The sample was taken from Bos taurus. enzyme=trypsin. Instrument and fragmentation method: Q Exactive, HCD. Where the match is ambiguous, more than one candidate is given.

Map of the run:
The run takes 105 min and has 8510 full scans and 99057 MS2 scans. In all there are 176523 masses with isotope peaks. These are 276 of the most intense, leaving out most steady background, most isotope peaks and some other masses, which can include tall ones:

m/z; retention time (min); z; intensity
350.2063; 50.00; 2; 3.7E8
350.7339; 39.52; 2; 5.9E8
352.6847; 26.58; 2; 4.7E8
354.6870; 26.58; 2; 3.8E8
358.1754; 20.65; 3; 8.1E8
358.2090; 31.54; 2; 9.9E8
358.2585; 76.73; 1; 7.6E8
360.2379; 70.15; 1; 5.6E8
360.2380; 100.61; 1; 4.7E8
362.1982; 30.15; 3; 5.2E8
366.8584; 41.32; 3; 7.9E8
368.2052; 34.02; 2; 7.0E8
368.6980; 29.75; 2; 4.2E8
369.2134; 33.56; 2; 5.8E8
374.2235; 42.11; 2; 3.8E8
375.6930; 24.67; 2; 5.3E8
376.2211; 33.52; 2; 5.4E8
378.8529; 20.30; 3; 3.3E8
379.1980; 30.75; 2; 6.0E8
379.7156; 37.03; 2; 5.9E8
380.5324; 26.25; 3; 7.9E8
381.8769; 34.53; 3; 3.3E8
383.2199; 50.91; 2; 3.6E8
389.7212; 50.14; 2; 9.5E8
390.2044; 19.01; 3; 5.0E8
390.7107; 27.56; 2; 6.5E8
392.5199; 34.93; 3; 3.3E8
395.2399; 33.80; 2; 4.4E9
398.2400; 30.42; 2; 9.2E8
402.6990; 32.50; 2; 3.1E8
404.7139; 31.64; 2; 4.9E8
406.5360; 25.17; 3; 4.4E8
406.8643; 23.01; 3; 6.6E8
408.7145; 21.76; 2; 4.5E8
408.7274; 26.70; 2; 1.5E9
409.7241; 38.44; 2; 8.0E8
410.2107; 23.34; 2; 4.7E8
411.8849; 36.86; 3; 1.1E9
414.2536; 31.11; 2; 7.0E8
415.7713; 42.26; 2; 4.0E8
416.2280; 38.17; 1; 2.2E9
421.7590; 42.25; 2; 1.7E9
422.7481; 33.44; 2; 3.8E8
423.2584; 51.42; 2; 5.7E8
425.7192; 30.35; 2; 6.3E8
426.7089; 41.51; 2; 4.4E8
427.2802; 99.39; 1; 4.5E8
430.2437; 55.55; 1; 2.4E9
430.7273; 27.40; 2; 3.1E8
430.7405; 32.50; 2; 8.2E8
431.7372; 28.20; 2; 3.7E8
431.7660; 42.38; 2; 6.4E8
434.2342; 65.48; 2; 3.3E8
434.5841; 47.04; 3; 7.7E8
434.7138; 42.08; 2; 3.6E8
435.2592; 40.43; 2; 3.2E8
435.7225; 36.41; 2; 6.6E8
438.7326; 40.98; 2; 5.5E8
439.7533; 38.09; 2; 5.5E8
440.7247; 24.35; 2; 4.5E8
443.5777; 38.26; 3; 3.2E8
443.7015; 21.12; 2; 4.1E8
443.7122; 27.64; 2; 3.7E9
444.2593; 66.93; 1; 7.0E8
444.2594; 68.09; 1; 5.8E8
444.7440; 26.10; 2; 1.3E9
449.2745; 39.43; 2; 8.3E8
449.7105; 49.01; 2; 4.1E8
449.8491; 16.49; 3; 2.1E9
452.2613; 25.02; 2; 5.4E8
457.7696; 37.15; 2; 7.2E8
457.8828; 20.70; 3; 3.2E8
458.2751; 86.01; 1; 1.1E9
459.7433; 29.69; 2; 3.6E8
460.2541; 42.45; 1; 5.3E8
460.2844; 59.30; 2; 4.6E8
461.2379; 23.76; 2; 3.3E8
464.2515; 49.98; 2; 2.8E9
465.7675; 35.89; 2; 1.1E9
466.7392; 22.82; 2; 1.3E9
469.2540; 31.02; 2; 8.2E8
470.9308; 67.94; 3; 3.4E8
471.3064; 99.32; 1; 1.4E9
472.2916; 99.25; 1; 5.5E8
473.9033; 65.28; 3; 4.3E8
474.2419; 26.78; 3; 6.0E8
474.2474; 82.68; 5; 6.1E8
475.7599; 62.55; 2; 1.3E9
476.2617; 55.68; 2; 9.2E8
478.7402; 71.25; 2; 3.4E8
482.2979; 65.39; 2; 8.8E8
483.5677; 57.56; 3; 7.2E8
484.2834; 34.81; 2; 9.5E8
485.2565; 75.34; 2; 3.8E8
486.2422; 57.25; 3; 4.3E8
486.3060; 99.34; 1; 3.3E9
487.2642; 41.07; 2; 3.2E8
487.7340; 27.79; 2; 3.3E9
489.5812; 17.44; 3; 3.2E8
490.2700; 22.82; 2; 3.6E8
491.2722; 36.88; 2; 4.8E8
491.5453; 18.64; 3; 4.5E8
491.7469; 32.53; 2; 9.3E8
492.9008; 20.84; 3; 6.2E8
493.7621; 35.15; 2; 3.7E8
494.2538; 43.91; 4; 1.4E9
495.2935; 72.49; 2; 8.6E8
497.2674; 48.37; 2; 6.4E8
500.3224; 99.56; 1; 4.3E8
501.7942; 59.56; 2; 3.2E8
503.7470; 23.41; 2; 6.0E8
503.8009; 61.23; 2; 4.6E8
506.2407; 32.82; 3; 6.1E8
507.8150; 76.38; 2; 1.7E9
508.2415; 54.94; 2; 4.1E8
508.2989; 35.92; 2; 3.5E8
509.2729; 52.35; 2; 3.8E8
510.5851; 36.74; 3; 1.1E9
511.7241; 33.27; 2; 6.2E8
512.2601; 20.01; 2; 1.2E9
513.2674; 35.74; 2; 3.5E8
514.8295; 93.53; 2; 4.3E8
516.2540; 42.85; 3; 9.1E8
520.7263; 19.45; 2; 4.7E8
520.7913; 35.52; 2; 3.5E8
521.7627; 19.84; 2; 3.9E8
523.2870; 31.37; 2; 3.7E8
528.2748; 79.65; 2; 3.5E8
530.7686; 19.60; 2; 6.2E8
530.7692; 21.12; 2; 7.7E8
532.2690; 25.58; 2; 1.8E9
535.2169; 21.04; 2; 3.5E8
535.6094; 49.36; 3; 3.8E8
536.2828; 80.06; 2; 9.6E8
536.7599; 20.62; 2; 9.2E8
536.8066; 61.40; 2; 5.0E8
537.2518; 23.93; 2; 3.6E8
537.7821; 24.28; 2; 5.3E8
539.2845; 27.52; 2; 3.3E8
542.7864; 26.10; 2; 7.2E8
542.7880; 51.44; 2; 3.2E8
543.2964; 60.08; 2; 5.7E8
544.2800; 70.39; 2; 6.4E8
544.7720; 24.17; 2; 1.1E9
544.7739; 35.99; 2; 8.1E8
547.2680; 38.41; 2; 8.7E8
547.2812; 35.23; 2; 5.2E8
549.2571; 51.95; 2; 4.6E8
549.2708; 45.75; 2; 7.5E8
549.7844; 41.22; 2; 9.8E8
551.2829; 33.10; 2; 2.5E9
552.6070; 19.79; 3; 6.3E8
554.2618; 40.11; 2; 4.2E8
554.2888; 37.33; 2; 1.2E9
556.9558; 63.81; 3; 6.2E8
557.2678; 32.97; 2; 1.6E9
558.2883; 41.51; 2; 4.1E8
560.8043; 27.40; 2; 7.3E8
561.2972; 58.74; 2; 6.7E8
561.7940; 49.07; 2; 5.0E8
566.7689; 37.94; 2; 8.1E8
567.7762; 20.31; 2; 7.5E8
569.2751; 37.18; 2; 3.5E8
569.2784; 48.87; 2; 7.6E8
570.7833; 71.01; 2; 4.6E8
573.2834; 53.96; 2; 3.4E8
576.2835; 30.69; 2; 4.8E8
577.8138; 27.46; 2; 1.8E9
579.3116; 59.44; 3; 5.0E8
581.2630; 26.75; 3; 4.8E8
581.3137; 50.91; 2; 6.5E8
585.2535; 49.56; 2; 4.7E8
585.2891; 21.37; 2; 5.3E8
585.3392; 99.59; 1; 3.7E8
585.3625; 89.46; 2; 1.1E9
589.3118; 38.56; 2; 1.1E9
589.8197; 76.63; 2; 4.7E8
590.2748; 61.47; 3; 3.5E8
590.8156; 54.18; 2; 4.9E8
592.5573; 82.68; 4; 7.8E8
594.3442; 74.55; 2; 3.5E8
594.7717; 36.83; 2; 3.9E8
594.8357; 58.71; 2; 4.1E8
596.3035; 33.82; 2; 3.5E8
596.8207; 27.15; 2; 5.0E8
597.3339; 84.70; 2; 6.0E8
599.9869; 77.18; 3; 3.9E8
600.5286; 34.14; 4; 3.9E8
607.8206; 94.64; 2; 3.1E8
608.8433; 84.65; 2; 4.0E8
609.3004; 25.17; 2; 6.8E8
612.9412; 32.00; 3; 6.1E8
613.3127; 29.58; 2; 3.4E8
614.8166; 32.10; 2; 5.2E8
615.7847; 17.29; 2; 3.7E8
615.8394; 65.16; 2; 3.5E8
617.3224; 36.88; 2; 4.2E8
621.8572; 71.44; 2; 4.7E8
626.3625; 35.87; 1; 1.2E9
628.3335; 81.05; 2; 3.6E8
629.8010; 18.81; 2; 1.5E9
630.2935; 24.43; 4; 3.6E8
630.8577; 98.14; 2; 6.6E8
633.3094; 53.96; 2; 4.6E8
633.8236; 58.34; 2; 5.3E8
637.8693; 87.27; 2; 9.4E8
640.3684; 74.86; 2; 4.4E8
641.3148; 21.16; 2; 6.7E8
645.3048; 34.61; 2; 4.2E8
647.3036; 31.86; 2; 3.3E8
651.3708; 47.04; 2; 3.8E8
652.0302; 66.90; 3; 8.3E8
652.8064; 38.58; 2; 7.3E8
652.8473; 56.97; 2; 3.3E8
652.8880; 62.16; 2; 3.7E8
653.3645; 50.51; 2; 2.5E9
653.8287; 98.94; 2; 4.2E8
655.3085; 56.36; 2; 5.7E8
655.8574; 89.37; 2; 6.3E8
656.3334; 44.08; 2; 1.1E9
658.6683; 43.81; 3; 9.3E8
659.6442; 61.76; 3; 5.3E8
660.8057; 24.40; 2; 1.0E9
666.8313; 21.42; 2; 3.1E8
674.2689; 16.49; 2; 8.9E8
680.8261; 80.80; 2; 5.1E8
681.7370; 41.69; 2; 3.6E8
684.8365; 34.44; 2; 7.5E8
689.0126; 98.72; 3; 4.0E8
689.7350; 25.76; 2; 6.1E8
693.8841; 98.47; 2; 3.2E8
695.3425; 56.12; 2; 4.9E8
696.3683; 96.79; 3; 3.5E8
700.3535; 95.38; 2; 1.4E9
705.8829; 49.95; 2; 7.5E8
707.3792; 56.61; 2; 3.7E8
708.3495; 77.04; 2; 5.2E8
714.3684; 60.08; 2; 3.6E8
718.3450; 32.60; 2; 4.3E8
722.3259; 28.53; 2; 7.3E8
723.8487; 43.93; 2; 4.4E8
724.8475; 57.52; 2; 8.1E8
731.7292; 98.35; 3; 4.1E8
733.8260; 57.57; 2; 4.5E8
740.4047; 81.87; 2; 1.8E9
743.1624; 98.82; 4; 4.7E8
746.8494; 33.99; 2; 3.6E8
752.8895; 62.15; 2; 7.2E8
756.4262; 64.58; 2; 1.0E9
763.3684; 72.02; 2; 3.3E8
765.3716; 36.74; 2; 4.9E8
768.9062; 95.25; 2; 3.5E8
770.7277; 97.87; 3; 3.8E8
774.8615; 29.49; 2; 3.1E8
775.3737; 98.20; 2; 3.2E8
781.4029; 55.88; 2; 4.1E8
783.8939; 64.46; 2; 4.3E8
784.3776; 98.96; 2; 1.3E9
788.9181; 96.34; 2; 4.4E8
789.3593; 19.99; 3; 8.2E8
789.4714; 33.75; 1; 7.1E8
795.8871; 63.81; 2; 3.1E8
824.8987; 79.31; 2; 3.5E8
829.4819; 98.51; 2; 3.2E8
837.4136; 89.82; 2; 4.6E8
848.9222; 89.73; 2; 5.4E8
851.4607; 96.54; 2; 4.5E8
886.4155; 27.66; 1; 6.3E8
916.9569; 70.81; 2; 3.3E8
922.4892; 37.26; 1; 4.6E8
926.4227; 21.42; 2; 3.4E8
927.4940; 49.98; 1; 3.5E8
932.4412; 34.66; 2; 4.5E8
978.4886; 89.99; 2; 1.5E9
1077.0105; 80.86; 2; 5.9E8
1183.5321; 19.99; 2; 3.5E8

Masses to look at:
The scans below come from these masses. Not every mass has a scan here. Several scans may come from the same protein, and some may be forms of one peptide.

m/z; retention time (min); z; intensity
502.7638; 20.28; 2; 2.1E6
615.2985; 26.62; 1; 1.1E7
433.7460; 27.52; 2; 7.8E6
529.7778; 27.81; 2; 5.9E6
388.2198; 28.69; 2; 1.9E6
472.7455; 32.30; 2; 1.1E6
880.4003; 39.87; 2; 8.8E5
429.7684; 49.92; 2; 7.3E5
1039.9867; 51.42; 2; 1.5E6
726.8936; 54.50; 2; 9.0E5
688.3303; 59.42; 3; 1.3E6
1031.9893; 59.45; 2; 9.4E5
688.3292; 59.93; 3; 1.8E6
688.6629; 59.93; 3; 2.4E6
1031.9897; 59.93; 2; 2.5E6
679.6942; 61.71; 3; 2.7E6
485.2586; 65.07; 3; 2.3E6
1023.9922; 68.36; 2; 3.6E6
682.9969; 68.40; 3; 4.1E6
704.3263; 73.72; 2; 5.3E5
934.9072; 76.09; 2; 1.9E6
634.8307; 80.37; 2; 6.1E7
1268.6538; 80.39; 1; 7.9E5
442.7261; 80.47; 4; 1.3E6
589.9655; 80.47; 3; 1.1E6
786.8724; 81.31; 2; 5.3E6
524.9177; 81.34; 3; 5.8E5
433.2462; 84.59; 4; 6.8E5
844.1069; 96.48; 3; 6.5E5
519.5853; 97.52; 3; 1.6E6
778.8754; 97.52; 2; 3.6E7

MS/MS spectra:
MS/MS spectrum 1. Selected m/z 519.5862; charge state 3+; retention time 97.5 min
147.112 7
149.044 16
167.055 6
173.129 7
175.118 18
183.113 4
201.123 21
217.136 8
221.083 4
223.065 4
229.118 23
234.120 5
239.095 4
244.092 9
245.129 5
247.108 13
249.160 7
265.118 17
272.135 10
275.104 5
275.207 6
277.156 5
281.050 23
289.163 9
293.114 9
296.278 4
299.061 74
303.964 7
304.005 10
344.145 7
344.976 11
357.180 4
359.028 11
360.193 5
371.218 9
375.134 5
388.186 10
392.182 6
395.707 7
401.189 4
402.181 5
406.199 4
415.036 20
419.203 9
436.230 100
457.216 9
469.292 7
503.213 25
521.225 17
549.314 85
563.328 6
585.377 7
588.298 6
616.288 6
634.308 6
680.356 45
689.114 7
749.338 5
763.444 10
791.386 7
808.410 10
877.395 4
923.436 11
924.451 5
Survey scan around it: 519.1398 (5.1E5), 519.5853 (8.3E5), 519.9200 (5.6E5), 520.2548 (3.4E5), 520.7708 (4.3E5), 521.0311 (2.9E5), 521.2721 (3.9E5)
Assignments:
436.230 → y3
549.314 → y4
680.356 → y5
503.213 → b4-H2O
229.118 → internal LD
201.123 → internal LD-CO
175.118 → y1
521.225 → b4
265.118 → a2
923.436 → y7
388.186 → b3-H2O
272.135 → y2-NH3
808.410 → y6
289.163 → y2
244.092 → internal DQ
419.203 → y3-NH3
293.114 → b2
249.160 → internal YL-CO
791.386 → y6-NH3
344.145 → internal DID
634.308 → b5
392.182 → internal YLD
275.104 → b2-H2O
277.156 → internal YL
749.338 → b6
375.134 → internal DQM
357.180 → internal IDQ
406.199 → b3
877.395 → b7
Likeliest peptide: EYLDIDQMIFNR
Confidence: 99%
Protein: Primary amine oxidase, liver isozyme (Q29437) (or a close relative)

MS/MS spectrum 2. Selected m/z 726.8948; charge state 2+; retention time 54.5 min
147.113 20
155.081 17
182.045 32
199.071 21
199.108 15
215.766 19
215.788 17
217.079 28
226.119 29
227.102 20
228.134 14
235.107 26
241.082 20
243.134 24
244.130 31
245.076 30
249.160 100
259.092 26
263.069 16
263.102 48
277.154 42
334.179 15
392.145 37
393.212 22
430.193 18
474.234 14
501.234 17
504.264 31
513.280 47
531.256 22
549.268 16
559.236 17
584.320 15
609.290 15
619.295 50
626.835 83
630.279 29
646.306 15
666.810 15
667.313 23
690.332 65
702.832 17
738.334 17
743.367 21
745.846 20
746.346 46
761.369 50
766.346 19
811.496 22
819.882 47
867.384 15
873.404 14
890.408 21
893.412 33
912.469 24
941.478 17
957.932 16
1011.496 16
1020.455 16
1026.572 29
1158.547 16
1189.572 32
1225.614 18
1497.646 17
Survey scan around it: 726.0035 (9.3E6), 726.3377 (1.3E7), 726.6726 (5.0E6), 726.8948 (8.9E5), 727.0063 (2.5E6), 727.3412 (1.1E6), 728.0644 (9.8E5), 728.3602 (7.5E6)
Assignments:
626.835 → y13++
1026.572 → y11
Likeliest peptide: VTPESGAGPAQGLLR
Confidence: 60%
Protein: GATA zinc finger domain containing 2A (GATAD2A, A0A3S5ZPD8), if the peptide is right

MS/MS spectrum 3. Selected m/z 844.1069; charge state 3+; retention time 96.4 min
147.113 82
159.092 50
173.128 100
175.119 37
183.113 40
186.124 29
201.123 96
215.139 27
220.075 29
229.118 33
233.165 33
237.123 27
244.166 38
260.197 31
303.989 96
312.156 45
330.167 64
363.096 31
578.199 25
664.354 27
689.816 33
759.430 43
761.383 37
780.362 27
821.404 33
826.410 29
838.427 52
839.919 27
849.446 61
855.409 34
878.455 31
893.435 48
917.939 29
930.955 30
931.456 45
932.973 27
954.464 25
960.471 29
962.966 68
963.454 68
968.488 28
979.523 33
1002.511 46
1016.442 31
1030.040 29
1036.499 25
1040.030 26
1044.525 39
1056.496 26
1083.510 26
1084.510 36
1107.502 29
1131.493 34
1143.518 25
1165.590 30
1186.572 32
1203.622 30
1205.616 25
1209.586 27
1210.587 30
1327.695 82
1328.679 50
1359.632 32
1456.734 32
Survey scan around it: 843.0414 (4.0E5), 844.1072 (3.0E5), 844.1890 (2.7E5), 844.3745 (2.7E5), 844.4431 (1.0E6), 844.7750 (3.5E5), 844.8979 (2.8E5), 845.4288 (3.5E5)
Assignments:
173.128 → a2
201.123 → b2
147.113 → y1
1327.695 → y12
330.167 → b3
838.427 → precursor-NH3+++
1002.511 → y9
312.156 → b3-H2O
759.430 → y7
183.113 → b2-H2O
1044.525 → y18++
1456.734 → y13
260.197 → y2
1203.622 → b10
1165.590 → y20++
664.354 → y12++
Likeliest peptide: ISELDAFLK[+57.0215]EPDLNEANLSNLK
Confidence: 35%
Protein: Proteasome activator complex subunit 1 (PSME1, Q4U5R3), if the peptide is right

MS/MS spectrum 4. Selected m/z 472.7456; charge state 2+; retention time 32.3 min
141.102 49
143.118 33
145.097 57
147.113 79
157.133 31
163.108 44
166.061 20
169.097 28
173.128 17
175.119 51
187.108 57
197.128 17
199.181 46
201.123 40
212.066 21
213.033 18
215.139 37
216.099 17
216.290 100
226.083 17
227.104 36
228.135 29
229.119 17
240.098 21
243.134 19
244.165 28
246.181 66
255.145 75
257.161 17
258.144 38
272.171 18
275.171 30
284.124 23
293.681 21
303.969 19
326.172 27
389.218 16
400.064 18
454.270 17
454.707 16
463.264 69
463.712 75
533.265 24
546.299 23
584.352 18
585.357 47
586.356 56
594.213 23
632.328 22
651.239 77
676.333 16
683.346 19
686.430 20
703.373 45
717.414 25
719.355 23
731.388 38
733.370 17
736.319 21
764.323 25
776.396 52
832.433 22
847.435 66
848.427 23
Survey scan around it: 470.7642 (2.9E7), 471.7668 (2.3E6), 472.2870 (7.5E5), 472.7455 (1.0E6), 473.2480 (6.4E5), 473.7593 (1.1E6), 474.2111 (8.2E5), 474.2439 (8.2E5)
Assignments:
147.113 → y1
847.435 → y7
776.396 → y6
141.102 → a2
258.144 → y2-NH3
275.171 → y2
169.097 → b2
284.124 → b3
257.161 → y2-H2O
Likeliest peptide: PADWTVQK
Confidence: 95%
Protein: Primary amine oxidase, liver isozyme (Q29437)

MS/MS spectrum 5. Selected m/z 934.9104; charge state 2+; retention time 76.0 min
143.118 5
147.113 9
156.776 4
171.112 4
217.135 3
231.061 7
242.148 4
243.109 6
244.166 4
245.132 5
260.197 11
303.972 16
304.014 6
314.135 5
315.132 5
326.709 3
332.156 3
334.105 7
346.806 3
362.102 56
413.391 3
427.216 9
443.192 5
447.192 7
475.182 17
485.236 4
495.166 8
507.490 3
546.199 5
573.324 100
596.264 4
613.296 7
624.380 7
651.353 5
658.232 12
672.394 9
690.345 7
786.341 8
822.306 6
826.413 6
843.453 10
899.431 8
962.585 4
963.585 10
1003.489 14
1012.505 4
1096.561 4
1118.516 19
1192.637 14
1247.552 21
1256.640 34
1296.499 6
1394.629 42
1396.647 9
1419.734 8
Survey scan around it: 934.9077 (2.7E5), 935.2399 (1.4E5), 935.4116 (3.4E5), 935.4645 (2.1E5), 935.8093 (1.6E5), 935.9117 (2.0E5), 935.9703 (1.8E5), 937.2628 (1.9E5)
Assignments:
573.324 → y5
362.102 → b3
1394.629 → y12
1247.552 → y11
1118.516 → y10
475.182 → b4
1003.489 → y9
260.197 → y2
843.453 → y8
672.394 → y6
147.113 → y1
427.216 → internal PSEL
231.061 → b2
447.192 → a4
334.105 → a3
1296.499 → b11
245.132 → internal MI
314.135 → internal PSE
217.135 → internal MI-CO
Likeliest peptide: DDMIFEDC[+57.0215]GNVPSELK
Confidence: 99%
Protein: Sodium/potassium-transporting ATPase subunit beta (ATP1B1, G3MWR4)
Probably co-isolated: AVAENQPFLIEAM[+15.9949]TYR (2+, m/z 934.97): b2 171.112, b3 242.148, b5 485.236, b6 613.296, y6 786.341, y7 899.431, y10 1256.640

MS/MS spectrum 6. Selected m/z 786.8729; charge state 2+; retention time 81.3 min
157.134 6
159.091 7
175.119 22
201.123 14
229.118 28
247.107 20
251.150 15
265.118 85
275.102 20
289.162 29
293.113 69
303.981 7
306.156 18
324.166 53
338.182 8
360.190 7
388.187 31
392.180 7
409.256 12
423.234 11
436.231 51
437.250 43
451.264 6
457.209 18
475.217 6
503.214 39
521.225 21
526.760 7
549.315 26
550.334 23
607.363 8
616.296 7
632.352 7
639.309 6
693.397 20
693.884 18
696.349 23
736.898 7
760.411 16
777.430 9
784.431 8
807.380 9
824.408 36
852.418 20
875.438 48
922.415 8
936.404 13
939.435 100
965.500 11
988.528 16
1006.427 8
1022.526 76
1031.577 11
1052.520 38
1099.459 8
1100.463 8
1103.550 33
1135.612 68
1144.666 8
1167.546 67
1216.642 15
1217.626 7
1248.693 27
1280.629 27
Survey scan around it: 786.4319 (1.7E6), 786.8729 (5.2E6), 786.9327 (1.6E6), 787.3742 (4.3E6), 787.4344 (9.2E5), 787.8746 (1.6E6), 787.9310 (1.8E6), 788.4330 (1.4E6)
Relative to scan 1, the neutral mass is about 15.99 Da heavier. Recurring here: scan 1's b2, b4, y1, y2, y3 and y4. Moved by the same mass: scan 1's y5 to 696.349, y6 to 824.408, y7 to 939.435.
Assignments:
939.435 → y7
265.118 → a2
293.113 → b2
1167.546 → y9
436.231 → y3
875.438 → y7-CH4SO
503.214 → b4-H2O
1052.520 → y8
824.408 → y6
1103.550 → y9-CH4SO
388.187 → b3-H2O
289.162 → y2
229.118 → internal LD
1280.629 → y10
549.315 → y4
696.349 → y5
175.119 → y1
521.225 → b4
275.102 → b2-H2O
760.411 → y6-CH4SO
201.123 → internal LD-CO
807.380 → y6-NH3
922.415 → y7-NH3
1006.427 → b8-H2O
392.180 → internal YLD
616.296 → b5-H2O
526.760 → y8++
632.352 → y5-CH4SO
Likeliest peptide: EYLDIDQM[+15.9949]IFNR
Confidence: 99%
Protein: Primary amine oxidase, liver isozyme (Q29437) (or a close relative)

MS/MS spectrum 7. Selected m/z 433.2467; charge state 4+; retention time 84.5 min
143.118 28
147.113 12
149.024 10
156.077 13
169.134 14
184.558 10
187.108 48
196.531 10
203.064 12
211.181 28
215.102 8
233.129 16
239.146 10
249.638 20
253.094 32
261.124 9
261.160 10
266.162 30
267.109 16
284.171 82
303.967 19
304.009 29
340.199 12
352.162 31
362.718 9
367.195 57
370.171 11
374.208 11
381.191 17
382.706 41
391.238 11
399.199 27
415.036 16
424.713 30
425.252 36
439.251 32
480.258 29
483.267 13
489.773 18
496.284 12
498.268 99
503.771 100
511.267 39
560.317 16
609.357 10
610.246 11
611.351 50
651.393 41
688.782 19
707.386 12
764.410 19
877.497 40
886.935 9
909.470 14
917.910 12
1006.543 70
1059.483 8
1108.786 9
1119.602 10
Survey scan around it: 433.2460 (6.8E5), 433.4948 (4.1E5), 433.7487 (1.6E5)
Assignments:
503.771 → b9++
498.268 → y4
284.171 → y2
1006.543 → b9
611.351 → y5
187.108 → internal VD-CO
382.706 → b7++
877.497 → b8
511.267 → b4
439.251 → b8++
253.094 → internal DH
352.162 → internal VDH
266.162 → y2-H2O
480.258 → y4-H2O
399.199 → y3
249.638 → y4++
764.410 → b7
381.191 → y3-H2O
560.317 → b10++
233.129 → a2
707.386 → b6
147.113 → y1
374.208 → b3
609.357 → internal PVGLEL
261.124 → b2
362.718 → y6++
215.102 → internal VD
Likeliest peptide: PYLHPVGLELLVDHK
Confidence: 99%
Protein: Primary amine oxidase, liver isozyme (Q29437)

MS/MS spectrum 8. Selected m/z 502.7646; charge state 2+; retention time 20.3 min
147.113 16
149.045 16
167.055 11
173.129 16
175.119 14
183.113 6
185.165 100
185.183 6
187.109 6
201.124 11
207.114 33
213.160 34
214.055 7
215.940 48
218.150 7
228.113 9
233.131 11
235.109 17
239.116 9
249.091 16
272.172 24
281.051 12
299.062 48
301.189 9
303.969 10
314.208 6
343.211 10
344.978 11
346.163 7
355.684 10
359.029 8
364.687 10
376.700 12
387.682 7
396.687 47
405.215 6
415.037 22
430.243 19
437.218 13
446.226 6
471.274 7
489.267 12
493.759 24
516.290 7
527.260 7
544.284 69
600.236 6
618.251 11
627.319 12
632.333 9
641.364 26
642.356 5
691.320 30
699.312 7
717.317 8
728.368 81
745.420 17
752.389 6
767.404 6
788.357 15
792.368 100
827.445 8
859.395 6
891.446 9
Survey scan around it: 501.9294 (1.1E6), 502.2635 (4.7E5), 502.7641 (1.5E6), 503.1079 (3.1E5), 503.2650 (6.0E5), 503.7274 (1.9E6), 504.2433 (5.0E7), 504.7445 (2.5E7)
Assignments:
185.165 → a2
792.368 → y7
728.368 → y7-CH4SO
544.284 → y5
396.687 → y7++
213.160 → b2
207.114 → y4-NH3++
691.320 → y6
493.759 → precursor-H2O++
272.172 → y2
430.243 → y4
173.129 → internal VT-CO
249.091 → internal TM[+15.9949]
175.119 → y1
437.218 → y8-H2O++
627.319 → y6-CH4SO
201.124 → internal VT
364.687 → y7-CH4SO++
343.211 → y3
527.260 → y5-NH3
387.682 → y7-H2O++
346.163 → y6++
446.226 → y8++
314.208 → b3
183.113 → internal VT-H2O
Likeliest peptide: LVTM[+15.9949]NSAPR
Confidence: 99%
Protein: a variant or close relative of Primary amine oxidase, liver isozyme (Q29437)

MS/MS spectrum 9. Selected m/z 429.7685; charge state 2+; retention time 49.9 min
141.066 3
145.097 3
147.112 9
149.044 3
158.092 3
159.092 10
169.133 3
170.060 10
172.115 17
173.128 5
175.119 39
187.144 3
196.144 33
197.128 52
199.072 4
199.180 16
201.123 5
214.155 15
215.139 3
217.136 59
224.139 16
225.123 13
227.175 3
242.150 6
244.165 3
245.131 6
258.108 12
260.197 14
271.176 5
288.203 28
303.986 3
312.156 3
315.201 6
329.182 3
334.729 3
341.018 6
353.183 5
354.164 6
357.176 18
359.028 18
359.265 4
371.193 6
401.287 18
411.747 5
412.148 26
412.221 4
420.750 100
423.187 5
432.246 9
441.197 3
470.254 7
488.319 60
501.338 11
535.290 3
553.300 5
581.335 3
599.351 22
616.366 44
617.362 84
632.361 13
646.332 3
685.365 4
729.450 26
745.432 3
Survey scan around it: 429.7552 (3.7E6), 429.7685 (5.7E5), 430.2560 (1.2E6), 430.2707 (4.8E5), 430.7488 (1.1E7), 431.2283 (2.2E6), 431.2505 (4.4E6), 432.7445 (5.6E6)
Assignments:
420.750 → precursor-NH3++
616.366 → y5
175.119 → y1
288.203 → y2
729.450 → y6
599.351 → y5-NH3
224.139 → b2-H2O
214.155 → a2
225.123 → b2-NH3
242.150 → b2
271.176 → y2-NH3
553.300 → b5-NH3
158.092 → y1-NH3
329.182 → internal NLT
Likeliest peptide: QLNLTIR via the M+1 peak
Confidence: 15%
Alternatives: LKDELLK 10%; LKDEILK 5%

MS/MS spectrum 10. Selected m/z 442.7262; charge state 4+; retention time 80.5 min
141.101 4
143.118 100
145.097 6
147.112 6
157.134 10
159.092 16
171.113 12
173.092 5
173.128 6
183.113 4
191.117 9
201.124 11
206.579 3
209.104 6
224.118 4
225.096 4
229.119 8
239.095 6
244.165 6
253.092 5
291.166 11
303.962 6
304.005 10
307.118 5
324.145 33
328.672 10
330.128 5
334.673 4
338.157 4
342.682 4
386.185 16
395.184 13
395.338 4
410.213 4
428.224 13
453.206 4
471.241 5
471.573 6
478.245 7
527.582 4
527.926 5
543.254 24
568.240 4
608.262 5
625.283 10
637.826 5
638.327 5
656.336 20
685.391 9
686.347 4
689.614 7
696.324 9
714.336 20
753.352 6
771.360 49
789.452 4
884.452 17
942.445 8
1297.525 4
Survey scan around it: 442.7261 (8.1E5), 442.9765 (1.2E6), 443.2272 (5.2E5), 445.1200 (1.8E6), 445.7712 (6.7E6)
Assignments:
143.118 → a2
771.360 → y7
324.145 → internal WH
543.254 → y5
656.336 → y6
884.452 → b8
386.185 → y7++
159.092 → imm W
428.224 → y4
395.184 → internal WHA
171.113 → b2
291.166 → y3
201.124 → internal LD-CO
328.672 → y6++
229.119 → internal LD
478.245 → y9++
145.097 → internal TA-CO
471.573 → y13+++ iso1
753.352 → y7-H2O
209.104 → internal HA
147.112 → y1
471.241 → y13+++
173.092 → internal TA
638.327 → y6-H2O
637.826 → y12++
253.092 → internal DH
410.213 → y4-H2O
453.206 → internal LDHS
225.096 → internal HS
Likeliest peptide: GIWHAFTALDLDHSGK
Confidence: 99%
Protein: Switch-associated protein 70 (SWAP70, P0C1G6)

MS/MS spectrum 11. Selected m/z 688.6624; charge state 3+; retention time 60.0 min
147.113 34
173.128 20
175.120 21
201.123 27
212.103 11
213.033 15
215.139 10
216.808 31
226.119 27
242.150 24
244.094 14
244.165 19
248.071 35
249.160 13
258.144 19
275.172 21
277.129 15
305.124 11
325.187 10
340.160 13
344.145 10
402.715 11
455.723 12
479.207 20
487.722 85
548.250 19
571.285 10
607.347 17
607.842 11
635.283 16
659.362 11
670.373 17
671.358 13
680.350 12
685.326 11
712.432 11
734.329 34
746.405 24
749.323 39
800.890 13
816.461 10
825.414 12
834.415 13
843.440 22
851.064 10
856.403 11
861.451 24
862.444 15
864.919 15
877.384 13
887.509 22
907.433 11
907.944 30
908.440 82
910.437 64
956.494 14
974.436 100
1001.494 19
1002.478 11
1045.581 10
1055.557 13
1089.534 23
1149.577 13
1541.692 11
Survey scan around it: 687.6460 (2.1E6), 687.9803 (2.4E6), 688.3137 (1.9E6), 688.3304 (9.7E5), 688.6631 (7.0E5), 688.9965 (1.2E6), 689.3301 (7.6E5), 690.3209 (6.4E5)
Assignments:
974.436 → y8
487.722 → y8++
910.437 → y8-CH4SO
749.323 → y6
242.150 → b2
861.451 → b9
1089.534 → b11
843.440 → b9-H2O
175.120 → y1
479.207 → y8-NH3++
548.250 → y4
635.283 → y5
340.160 → internal PQN
877.384 → y7
455.723 → y8-CH4SO++
685.326 → y6-CH4SO
212.103 → internal GGP
571.285 → y5-CH4SO
325.187 → b3-H2O
Likeliest peptide: IQTVSFAGGPMPQNSPM[+15.9949]ER via the M+1 peak
Confidence: 65%
Alternatives: IQTVSFAGGPMPQNSP[+15.9949]MER via the M+1 peak 25%
Too few site-determining ions to place the modification firmly.
Protein: Primary amine oxidase, liver isozyme (Q29437)

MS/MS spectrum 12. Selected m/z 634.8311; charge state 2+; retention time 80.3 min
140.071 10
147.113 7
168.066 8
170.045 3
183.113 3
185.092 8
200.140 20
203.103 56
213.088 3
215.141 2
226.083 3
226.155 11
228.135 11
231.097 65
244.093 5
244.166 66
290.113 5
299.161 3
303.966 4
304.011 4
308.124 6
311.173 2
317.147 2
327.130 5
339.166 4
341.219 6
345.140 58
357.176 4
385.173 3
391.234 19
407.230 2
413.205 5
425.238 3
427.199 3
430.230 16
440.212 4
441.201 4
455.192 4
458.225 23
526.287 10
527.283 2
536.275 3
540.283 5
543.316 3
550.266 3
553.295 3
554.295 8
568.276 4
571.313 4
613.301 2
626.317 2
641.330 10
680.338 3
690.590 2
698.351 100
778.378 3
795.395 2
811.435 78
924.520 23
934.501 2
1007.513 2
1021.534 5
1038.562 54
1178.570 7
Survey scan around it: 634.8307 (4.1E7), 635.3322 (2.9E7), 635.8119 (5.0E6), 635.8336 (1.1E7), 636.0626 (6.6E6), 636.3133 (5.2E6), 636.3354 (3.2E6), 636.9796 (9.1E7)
Assignments:
698.351 → y6
811.435 → y7
244.166 → y2
231.097 → b2
345.140 → b3
203.103 → a2
1038.562 → y9
924.520 → y8
458.225 → b4
200.140 → internal NL-CO
391.234 → y3
430.230 → a4
228.135 → internal NL
226.155 → y2-H2O
641.330 → y5
554.295 → y4
147.113 → y1
341.219 → internal NLL
308.124 → internal GSY
290.113 → internal GSY-H2O
244.093 → internal EN
327.130 → b3-H2O
1021.534 → y9-NH3
440.212 → b4-H2O
357.176 → internal ENL
441.201 → b4-NH3
339.166 → internal ENL-H2O
455.192 → internal GSYF
571.313 → b5
543.316 → a5
680.338 → y6-H2O
213.088 → b2-H2O
226.083 → internal EN-H2O
553.295 → b5-H2O
317.147 → a3
626.317 → precursor-NH3++
Likeliest peptide: TENLLGSYFPK
Confidence: 99%
Protein: Proteasome activator complex subunit 1 (PSME1, Q4U5R3)

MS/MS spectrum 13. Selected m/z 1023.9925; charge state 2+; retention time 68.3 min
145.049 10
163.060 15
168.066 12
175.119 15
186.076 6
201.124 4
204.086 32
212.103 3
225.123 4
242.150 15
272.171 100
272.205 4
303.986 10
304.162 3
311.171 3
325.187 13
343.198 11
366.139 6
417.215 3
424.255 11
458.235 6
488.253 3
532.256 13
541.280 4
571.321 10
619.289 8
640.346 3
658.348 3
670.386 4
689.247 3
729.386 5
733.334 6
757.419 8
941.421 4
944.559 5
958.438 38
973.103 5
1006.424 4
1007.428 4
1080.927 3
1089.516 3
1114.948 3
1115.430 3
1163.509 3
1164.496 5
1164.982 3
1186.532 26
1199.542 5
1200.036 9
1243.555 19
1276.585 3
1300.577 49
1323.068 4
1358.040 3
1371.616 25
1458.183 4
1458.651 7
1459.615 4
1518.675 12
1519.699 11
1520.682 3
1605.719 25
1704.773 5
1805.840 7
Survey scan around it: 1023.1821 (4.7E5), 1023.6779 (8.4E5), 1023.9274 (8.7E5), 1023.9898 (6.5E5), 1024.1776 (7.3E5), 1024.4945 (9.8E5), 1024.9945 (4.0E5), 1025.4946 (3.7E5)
Assignments:
1300.577 → y12
958.438 → y8
1186.532 → y10
1371.616 → y13
1605.719 → y15
1243.555 → y11
242.150 → b2
175.119 → y1
532.256 → y4
325.187 → b3-H2O
1518.675 → y14
343.198 → b3
424.255 → b4-H2O
619.289 → y5
1805.840 → y17
733.334 → y6
1704.773 → y16
729.386 → b7-H2O
225.123 → b2-NH3
201.124 → internal TV
941.421 → y8-NH3
658.348 → b6-H2O
304.162 → y2
212.103 → internal GGP
Likeliest peptide: IQTVSFAGGPMPQNSPMER
Confidence: 99%
Protein: Primary amine oxidase, liver isozyme (Q29437)

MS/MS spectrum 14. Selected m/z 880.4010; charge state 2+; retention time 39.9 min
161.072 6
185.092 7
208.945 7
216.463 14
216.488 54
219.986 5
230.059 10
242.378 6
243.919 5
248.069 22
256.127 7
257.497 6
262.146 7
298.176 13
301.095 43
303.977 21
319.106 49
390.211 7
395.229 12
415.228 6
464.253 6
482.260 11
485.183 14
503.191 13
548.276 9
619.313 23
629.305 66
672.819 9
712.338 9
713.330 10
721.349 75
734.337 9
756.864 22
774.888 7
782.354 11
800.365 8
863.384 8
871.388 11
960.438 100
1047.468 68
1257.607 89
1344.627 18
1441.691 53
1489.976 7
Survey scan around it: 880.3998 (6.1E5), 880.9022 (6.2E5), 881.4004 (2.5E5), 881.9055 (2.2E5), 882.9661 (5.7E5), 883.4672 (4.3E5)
Assignments:
960.438 → y10
1257.607 → y13
721.349 → y15++
1047.468 → y11
629.305 → y13++
1441.691 → y15
319.106 → b3
301.095 → b3-H2O
619.313 → y7
248.069 → b2
756.864 → y16++
1344.627 → y14
485.183 → b5-H2O
298.176 → internal SPL
503.191 → b5
395.229 → internal PSPL
871.388 → precursor-H2O++
482.260 → internal PSPLS
782.354 → b8-H2O
230.059 → b2-H2O
713.330 → b7
548.276 → y6
672.819 → y14++
734.337 → y8
712.338 → y15-H2O++
800.365 → b8
863.384 → y9
262.146 → y2
185.092 → internal PS
390.211 → y4
256.127 → internal SAP
Likeliest peptide: C[+57.0215]SAPSPLSPEDAGTGASR
Confidence: 99%
Protein: Protein phosphatase 1 regulatory subunit 18 (PPP1R18, A0AAF6DLE0)

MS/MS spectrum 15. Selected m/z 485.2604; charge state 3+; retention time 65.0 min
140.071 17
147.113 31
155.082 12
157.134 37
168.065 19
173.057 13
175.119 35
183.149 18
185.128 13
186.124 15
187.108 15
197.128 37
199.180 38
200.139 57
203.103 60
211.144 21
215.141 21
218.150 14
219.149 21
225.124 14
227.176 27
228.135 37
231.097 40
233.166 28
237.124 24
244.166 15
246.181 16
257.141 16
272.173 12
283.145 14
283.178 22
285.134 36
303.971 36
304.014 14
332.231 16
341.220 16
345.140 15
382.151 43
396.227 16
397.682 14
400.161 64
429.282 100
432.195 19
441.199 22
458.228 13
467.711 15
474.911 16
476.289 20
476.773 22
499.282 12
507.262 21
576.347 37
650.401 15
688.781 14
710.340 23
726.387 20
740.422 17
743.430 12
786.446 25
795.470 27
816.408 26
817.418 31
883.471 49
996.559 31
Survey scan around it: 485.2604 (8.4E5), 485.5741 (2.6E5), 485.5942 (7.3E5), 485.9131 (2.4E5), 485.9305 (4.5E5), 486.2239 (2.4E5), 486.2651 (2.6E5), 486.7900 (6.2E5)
Against scan 12, this peptide measures about 185.11 Da heavier. The peaks in common include scan 12's b2, b3, b4 and y1. Moved by the same mass: that scan's y2 to 429.282 (y3 here), y3 to 576.347 (y4 here), y6 to 883.471 (y7 here), y7 to 996.559 (y8 here).
Assignments:
429.282 → y3
203.103 → a2
883.471 → y7
231.097 → b2
576.347 → y4
996.559 → y8
147.113 → y1
441.199 → b4-NH3
215.141 → y3++
341.220 → internal NLL
332.231 → y2
345.140 → b3
458.228 → b4
Likeliest peptide: TENLLGSYFPK[+57.0215]K
Confidence: 75%
Alternatives: TENLLGSYFPKK[+57.0215] 10%
Too few site-determining ions to place the modification firmly.
Protein: Proteasome activator complex subunit 1 (PSME1, Q4U5R3)

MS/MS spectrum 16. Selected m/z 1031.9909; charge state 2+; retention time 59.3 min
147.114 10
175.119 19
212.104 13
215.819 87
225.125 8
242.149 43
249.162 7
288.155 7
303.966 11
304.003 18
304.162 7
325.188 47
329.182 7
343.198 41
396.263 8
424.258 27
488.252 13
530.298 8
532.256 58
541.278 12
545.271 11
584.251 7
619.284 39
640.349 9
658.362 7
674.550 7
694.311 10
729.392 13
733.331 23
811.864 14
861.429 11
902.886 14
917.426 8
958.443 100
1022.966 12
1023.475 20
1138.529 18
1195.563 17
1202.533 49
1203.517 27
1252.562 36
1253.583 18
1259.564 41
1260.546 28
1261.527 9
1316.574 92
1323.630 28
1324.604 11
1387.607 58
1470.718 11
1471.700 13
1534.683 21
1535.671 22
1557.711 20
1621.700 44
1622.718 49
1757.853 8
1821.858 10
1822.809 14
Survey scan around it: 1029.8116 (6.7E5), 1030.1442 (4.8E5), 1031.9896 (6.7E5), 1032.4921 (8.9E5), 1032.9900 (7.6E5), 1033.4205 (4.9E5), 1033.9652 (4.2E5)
Compared with scan 13, this peptide measures about 16.00 Da heavier. Recurring here: scan 13's b2, b3, y1, y2, y4, y5, y6 and y8. Moved by the same mass: that scan's y10 to 1202.533, y11 to 1259.564, y12 to 1316.574, y13 to 1387.607, y14 to 1534.683.
Assignments:
958.443 → y8
1316.574 → y12
532.256 → y4
1387.607 → y13
1202.533 → y10
325.188 → b3-H2O
1621.700 → y15
242.149 → b2
343.198 → b3
1259.564 → y11
619.284 → y5
424.258 → b4-H2O
733.331 → y6
1534.683 → y14
1557.711 → y15-CH4SO
1023.475 → precursor-NH3++
175.119 → y1
1138.529 → y10-CH4SO
1195.563 → y11-CH4SO
729.392 → b7-H2O
212.104 → internal GGP
694.311 → y13++
225.125 → b2-NH3
288.155 → internal TVS
658.362 → b6-H2O
304.162 → y2
584.251 → internal PM[+15.9949]PQN
329.182 → internal QTV
Likeliest peptide: IQTVSFAGGPM[+15.9949]PQNSPMER
Confidence: 99%
Protein: Primary amine oxidase, liver isozyme (Q29437)

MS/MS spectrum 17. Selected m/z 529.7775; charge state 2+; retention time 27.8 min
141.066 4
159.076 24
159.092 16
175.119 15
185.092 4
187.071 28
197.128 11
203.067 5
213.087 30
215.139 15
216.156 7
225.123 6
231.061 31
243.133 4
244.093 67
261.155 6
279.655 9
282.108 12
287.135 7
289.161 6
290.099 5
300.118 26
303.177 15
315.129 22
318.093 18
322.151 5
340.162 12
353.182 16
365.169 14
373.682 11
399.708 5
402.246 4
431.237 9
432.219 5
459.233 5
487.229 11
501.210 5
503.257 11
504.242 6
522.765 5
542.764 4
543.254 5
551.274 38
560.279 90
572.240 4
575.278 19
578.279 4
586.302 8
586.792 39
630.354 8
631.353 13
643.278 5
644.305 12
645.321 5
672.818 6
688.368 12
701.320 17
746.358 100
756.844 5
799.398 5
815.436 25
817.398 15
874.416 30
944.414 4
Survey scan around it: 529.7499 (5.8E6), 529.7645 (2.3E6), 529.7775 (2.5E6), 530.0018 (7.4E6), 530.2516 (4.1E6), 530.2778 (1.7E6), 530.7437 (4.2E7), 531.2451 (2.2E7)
Assignments:
575.278 → y5
353.182 → b3-H2O
215.139 → a2
688.368 → y6
225.123 → b2-H2O
504.242 → y4
261.155 → y2
799.398 → y7-NH3
399.708 → y7-H2O++
243.133 → b2
Likeliest peptide: ELQIANENK
Confidence: 90%
Protein: Switch-associated protein 70 (SWAP70, P0C1G6)
Probably co-isolated: DAGAWGAEQR (2+, m/z 530.74): y1 175.119, b2 187.071, b3 244.093, y2 303.177, b4 315.129, y3 432.219, b5 501.210, y4 503.257, y5 560.279, y6 746.358, y7 817.398, y8 874.416

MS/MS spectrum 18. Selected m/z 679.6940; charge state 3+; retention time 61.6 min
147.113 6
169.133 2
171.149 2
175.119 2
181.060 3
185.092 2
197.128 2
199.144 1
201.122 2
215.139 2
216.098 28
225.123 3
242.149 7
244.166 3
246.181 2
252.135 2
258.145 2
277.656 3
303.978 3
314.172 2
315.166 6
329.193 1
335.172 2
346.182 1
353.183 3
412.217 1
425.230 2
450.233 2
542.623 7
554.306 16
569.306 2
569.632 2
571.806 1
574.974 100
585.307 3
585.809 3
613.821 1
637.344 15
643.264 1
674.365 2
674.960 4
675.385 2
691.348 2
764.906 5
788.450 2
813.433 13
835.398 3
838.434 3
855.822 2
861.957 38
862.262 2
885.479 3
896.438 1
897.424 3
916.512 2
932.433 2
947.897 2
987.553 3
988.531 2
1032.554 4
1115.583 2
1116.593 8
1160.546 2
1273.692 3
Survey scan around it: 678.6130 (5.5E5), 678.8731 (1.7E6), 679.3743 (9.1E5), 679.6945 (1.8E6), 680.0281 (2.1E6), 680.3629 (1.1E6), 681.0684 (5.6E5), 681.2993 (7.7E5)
Assignments:
574.974 → y16+++
861.957 → y16++
216.098 → b2
554.306 → y5
637.344 → y11++
813.433 → y15++
315.166 → b3
764.906 → y14++
1273.692 → y11
277.656 → y5++
353.183 → internal PGPT
838.434 → y7
450.233 → internal PPGPT
175.119 → y1
252.135 → internal PPG
346.182 → y6++
412.217 → b4
329.193 → y3
Likeliest peptide: SQVPPGPTPPLQFHPQGPR
Confidence: 99%
Protein: Primary amine oxidase, liver isozyme (Q29437)

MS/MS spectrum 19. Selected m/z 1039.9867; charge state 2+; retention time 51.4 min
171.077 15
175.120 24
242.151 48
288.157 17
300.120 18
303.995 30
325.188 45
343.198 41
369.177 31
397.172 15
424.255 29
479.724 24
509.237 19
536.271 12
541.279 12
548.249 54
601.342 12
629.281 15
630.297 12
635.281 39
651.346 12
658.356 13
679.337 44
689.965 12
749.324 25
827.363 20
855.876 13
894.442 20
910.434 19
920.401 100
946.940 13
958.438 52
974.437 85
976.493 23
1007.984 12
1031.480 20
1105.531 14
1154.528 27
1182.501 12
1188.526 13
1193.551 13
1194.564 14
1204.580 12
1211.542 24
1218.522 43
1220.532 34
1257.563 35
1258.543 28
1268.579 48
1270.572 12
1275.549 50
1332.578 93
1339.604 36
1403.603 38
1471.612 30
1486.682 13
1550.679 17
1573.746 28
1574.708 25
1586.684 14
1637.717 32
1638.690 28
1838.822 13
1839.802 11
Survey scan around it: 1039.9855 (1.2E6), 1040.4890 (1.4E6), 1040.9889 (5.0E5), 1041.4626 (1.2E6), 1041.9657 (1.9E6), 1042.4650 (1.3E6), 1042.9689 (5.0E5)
Relative to scan 16, this peptide measures about 15.99 Da heavier. Recurring here: that scan's b2, b3 and y1. Moved by the same mass: that scan's y4 to 548.249, y5 to 635.281, y6 to 749.324, y8 to 974.437, y10 to 1218.522.
Assignments:
1332.578 → y12
974.437 → y8
548.249 → y4
1275.549 → y11
242.151 → b2
1268.579 → y12-CH4SO
325.188 → b3-H2O
1218.522 → y10
343.198 → b3
635.281 → y5
1403.603 → y13
1339.604 → y13-CH4SO
1637.717 → y15
424.255 → b4-H2O
1258.543 → y11-NH3
1154.528 → y10-CH4SO
749.324 → y6
1211.542 → y11-CH4SO
175.120 → y1
1031.480 → precursor-NH3++
910.434 → y8-CH4SO
288.157 → internal TVS
1550.679 → y14
629.281 → y11-H2O++
1105.531 → b11
1486.682 → y14-CH4SO
658.356 → b6-H2O
1007.984 → precursor-CH4SO++
Likeliest peptide: IQTVSFAGGPM[+15.9949]PQNSPM[+15.9949]ER
Confidence: 99%
Protein: Primary amine oxidase, liver isozyme (Q29437)

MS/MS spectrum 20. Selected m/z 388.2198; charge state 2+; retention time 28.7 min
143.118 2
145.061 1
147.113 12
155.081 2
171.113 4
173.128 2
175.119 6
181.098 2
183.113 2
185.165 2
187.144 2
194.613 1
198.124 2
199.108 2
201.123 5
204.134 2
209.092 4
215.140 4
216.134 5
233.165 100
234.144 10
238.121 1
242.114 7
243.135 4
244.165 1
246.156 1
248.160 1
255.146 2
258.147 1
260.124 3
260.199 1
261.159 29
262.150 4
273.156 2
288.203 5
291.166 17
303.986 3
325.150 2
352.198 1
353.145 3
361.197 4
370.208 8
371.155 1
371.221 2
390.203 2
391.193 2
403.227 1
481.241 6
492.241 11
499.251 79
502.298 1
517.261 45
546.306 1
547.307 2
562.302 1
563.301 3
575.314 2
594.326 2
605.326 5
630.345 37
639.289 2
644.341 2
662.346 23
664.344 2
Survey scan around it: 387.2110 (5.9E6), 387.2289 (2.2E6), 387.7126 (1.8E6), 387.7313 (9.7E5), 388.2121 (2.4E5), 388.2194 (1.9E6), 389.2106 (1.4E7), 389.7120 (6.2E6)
Assignments:
662.346 → y6
492.241 → y4
175.119 → y1
605.326 → y5
262.150 → y2
171.113 → b2
391.193 → y3
143.118 → a2
644.341 → y6-H2O
Likeliest peptide: LGLTESR
Confidence: 85%
Alternatives: IGLTESR 5%
I/L variants: identical fragment masses.
Protein: Protein phosphatase 1 regulatory subunit 18 (PPP1R18, A0AAF6DLE0)

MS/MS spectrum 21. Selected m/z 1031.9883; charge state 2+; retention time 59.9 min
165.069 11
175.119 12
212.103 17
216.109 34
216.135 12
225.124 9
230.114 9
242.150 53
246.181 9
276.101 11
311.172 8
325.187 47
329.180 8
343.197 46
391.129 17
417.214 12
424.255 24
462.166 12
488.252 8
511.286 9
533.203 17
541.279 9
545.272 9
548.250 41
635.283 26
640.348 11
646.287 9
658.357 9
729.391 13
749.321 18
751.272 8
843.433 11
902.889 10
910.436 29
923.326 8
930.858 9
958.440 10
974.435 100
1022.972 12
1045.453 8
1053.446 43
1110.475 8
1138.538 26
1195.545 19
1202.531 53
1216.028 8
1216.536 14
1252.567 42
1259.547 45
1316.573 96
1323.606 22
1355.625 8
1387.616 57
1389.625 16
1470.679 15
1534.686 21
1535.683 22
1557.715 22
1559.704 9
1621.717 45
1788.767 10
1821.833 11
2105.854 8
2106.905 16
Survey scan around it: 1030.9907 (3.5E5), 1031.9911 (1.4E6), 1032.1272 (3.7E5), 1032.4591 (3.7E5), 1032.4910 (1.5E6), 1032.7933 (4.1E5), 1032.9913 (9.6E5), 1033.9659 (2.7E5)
The same precursor as scan 16. A modification may sit on another residue here, which would move the fragments between the two sites. Recurring here: scan 16's b3, y1, y10, y11, y12, y13, y14 and y15.
Assignments:
974.435 → y8
1316.573 → y12
1387.616 → y13
1202.531 → y10
242.150 → b2
325.187 → b3-H2O
343.197 → b3
1259.547 → y11
1621.717 → y15
1252.567 → y12-CH4SO
548.250 → y4
910.436 → y8-CH4SO
635.283 → y5
1138.538 → y10-CH4SO
424.255 → b4-H2O
1557.715 → y15-CH4SO
1535.683 → y14 iso1
1323.606 → y13-CH4SO
1534.686 → y14
1195.545 → y11-CH4SO
749.321 → y6
212.103 → internal GGP
1470.679 → y14-CH4SO
729.391 → b7-H2O
1022.972 → precursor-H2O++
175.119 → y1
843.433 → b9-H2O
1821.833 → y17
225.124 → b2-NH3
230.114 → internal QT
658.357 → b6-H2O
511.286 → b5-H2O
329.180 → internal QTV
311.172 → internal QTV-H2O
Likeliest peptide: IQTVSFAGGPMPQNSPM[+15.9949]ER
Confidence: 99%
Protein: Primary amine oxidase, liver isozyme (Q29437)

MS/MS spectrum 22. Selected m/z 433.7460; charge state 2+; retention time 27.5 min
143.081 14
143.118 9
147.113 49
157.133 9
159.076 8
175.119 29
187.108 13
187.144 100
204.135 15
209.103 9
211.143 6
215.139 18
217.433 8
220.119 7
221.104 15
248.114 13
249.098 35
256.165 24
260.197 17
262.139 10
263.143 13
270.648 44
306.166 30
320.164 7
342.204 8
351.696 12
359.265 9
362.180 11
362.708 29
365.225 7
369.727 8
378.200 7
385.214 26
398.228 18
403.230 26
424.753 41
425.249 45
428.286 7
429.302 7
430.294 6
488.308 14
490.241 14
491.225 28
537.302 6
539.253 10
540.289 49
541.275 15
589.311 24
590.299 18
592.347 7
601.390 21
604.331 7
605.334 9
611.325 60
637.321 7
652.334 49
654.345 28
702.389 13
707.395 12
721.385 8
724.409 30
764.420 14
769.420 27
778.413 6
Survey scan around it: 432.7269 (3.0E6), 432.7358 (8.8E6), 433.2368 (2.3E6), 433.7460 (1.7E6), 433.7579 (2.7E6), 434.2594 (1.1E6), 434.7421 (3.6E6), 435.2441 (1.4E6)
Assignments:
611.325 → y5
540.289 → y4
270.648 → y4++
306.166 → y5++
724.409 → y6
362.708 → y6++
175.119 → y1
403.230 → y3
256.165 → b3
398.228 → y7++
143.081 → b2
778.413 → y7-NH3
Likeliest peptide: AALAHLDR
Confidence: 99%
Protein: Primary amine oxidase, liver isozyme (Q29437) (or a close relative)

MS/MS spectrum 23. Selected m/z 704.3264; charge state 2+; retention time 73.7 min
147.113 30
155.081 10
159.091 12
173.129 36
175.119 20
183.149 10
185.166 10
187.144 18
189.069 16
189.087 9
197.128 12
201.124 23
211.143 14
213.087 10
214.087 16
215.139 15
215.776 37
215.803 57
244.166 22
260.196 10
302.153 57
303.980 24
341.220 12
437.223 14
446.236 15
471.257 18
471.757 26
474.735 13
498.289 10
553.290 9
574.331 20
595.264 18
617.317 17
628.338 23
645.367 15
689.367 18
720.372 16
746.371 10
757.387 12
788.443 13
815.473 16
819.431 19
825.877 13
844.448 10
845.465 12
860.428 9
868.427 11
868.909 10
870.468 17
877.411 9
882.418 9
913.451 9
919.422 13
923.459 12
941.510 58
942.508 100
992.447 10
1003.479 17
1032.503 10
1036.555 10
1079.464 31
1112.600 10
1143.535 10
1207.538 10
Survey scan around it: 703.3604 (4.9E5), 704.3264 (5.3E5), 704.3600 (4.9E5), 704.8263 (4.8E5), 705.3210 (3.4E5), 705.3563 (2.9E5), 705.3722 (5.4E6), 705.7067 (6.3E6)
Assignments:
173.129 → a2
1079.464 → y9
201.124 → b2
175.119 → y1
595.264 → y10-H2O++
471.257 → y4-NH3
617.317 → y5
992.447 → y8
746.371 → y6
1207.538 → y10
877.411 → y7
Likeliest peptide: SLQSDMEELAER
Confidence: 99%
Protein: Laminin subunit alpha-4 (LAMA4, A0A3Q1N9E9)
Probably co-isolated: MGLYPGVLEPSSR (2+, m/z 703.36): b2 189.069, b3 302.153, y4 446.236, y8 844.448, y9 941.510

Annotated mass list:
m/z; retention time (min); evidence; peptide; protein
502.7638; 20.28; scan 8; LVTM[+15.9949]NSAPR; a variant or close relative of Primary amine oxidase, liver isozyme (Q29437)
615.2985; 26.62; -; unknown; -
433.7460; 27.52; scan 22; AALAHLDR; Primary amine oxidase, liver isozyme (Q29437) (or a close relative)
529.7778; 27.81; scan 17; ELQIANENK; SWAP70
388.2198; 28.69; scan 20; LGLTESR; PPP1R18
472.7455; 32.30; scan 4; PADWTVQK; Primary amine oxidase, liver isozyme (Q29437)
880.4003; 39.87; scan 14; C[+57.0215]SAPSPLSPEDAGTGASR; PPP1R18
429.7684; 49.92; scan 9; QLNLTIR via the M+1 peak (only a guess); -
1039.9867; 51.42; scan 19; IQTVSFAGGPM[+15.9949]PQNSPM[+15.9949]ER; Primary amine oxidase, liver isozyme (Q29437)
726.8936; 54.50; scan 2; VTPESGAGPAQGLLR (uncertain); GATAD2A, if the peptide is right
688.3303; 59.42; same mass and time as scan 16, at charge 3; IQTVSFAGGPM[+15.9949]PQNSPMER; Primary amine oxidase, liver isozyme (Q29437)
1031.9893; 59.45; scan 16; IQTVSFAGGPM[+15.9949]PQNSPMER; Primary amine oxidase, liver isozyme (Q29437)
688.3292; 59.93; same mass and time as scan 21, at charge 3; IQTVSFAGGPMPQNSPM[+15.9949]ER; Primary amine oxidase, liver isozyme (Q29437)
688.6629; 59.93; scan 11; IQTVSFAGGPMPQNSPM[+15.9949]ER via the M+1 peak (site uncertain); Primary amine oxidase, liver isozyme (Q29437)
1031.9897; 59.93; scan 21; IQTVSFAGGPMPQNSPM[+15.9949]ER; Primary amine oxidase, liver isozyme (Q29437)
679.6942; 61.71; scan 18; SQVPPGPTPPLQFHPQGPR; Primary amine oxidase, liver isozyme (Q29437)
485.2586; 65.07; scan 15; TENLLGSYFPK[+57.0215]K (site uncertain); PSME1
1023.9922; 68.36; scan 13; IQTVSFAGGPMPQNSPMER; Primary amine oxidase, liver isozyme (Q29437)
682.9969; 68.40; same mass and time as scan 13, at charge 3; IQTVSFAGGPMPQNSPMER; Primary amine oxidase, liver isozyme (Q29437)
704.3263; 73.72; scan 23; SLQSDMEELAER; LAMA4
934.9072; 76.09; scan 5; DDMIFEDC[+57.0215]GNVPSELK; ATP1B1
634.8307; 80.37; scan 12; TENLLGSYFPK; PSME1
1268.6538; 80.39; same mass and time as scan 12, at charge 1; TENLLGSYFPK; PSME1
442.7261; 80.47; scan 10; GIWHAFTALDLDHSGK; SWAP70
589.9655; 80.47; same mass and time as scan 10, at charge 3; GIWHAFTALDLDHSGK; SWAP70
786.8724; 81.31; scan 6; EYLDIDQM[+15.9949]IFNR; Primary amine oxidase, liver isozyme (Q29437) (or a close relative)
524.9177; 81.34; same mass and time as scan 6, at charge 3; EYLDIDQM[+15.9949]IFNR; Primary amine oxidase, liver isozyme (Q29437) (or a close relative)
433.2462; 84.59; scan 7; PYLHPVGLELLVDHK; Primary amine oxidase, liver isozyme (Q29437)
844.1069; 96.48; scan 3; ISELDAFLK[+57.0215]EPDLNEANLSNLK (only a guess); PSME1, if the peptide is right
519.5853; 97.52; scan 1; EYLDIDQMIFNR; Primary amine oxidase, liver isozyme (Q29437) (or a close relative)
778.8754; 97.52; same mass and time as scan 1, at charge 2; EYLDIDQMIFNR; Primary amine oxidase, liver isozyme (Q29437) (or a close relative)

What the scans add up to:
- Scans 1, 4, 6, 7, 8, 11, 13, 16, 18, 19, 21 and 22: 7 peptides of Primary amine oxidase, liver isozyme (Q29437) or of its close relatives.
- Scans 10 and 17: 2 peptides of Switch-associated protein 70 (SWAP70, P0C1G6). These scans cover residues 11-26 and 343-351 of its 585 residues.
- Scans 12 and 15: 2 peptides of Proteasome activator complex subunit 1 (PSME1, Q4U5R3). These scans cover residues 25-36 of its 249 residues. Scan 3 may belong here too.
- Scans 14 and 20: 2 peptides of Protein phosphatase 1 regulatory subunit 18 (PPP1R18, A0AAF6DLE0). These scans cover residues 226-232 and 392-409 of its 646 residues.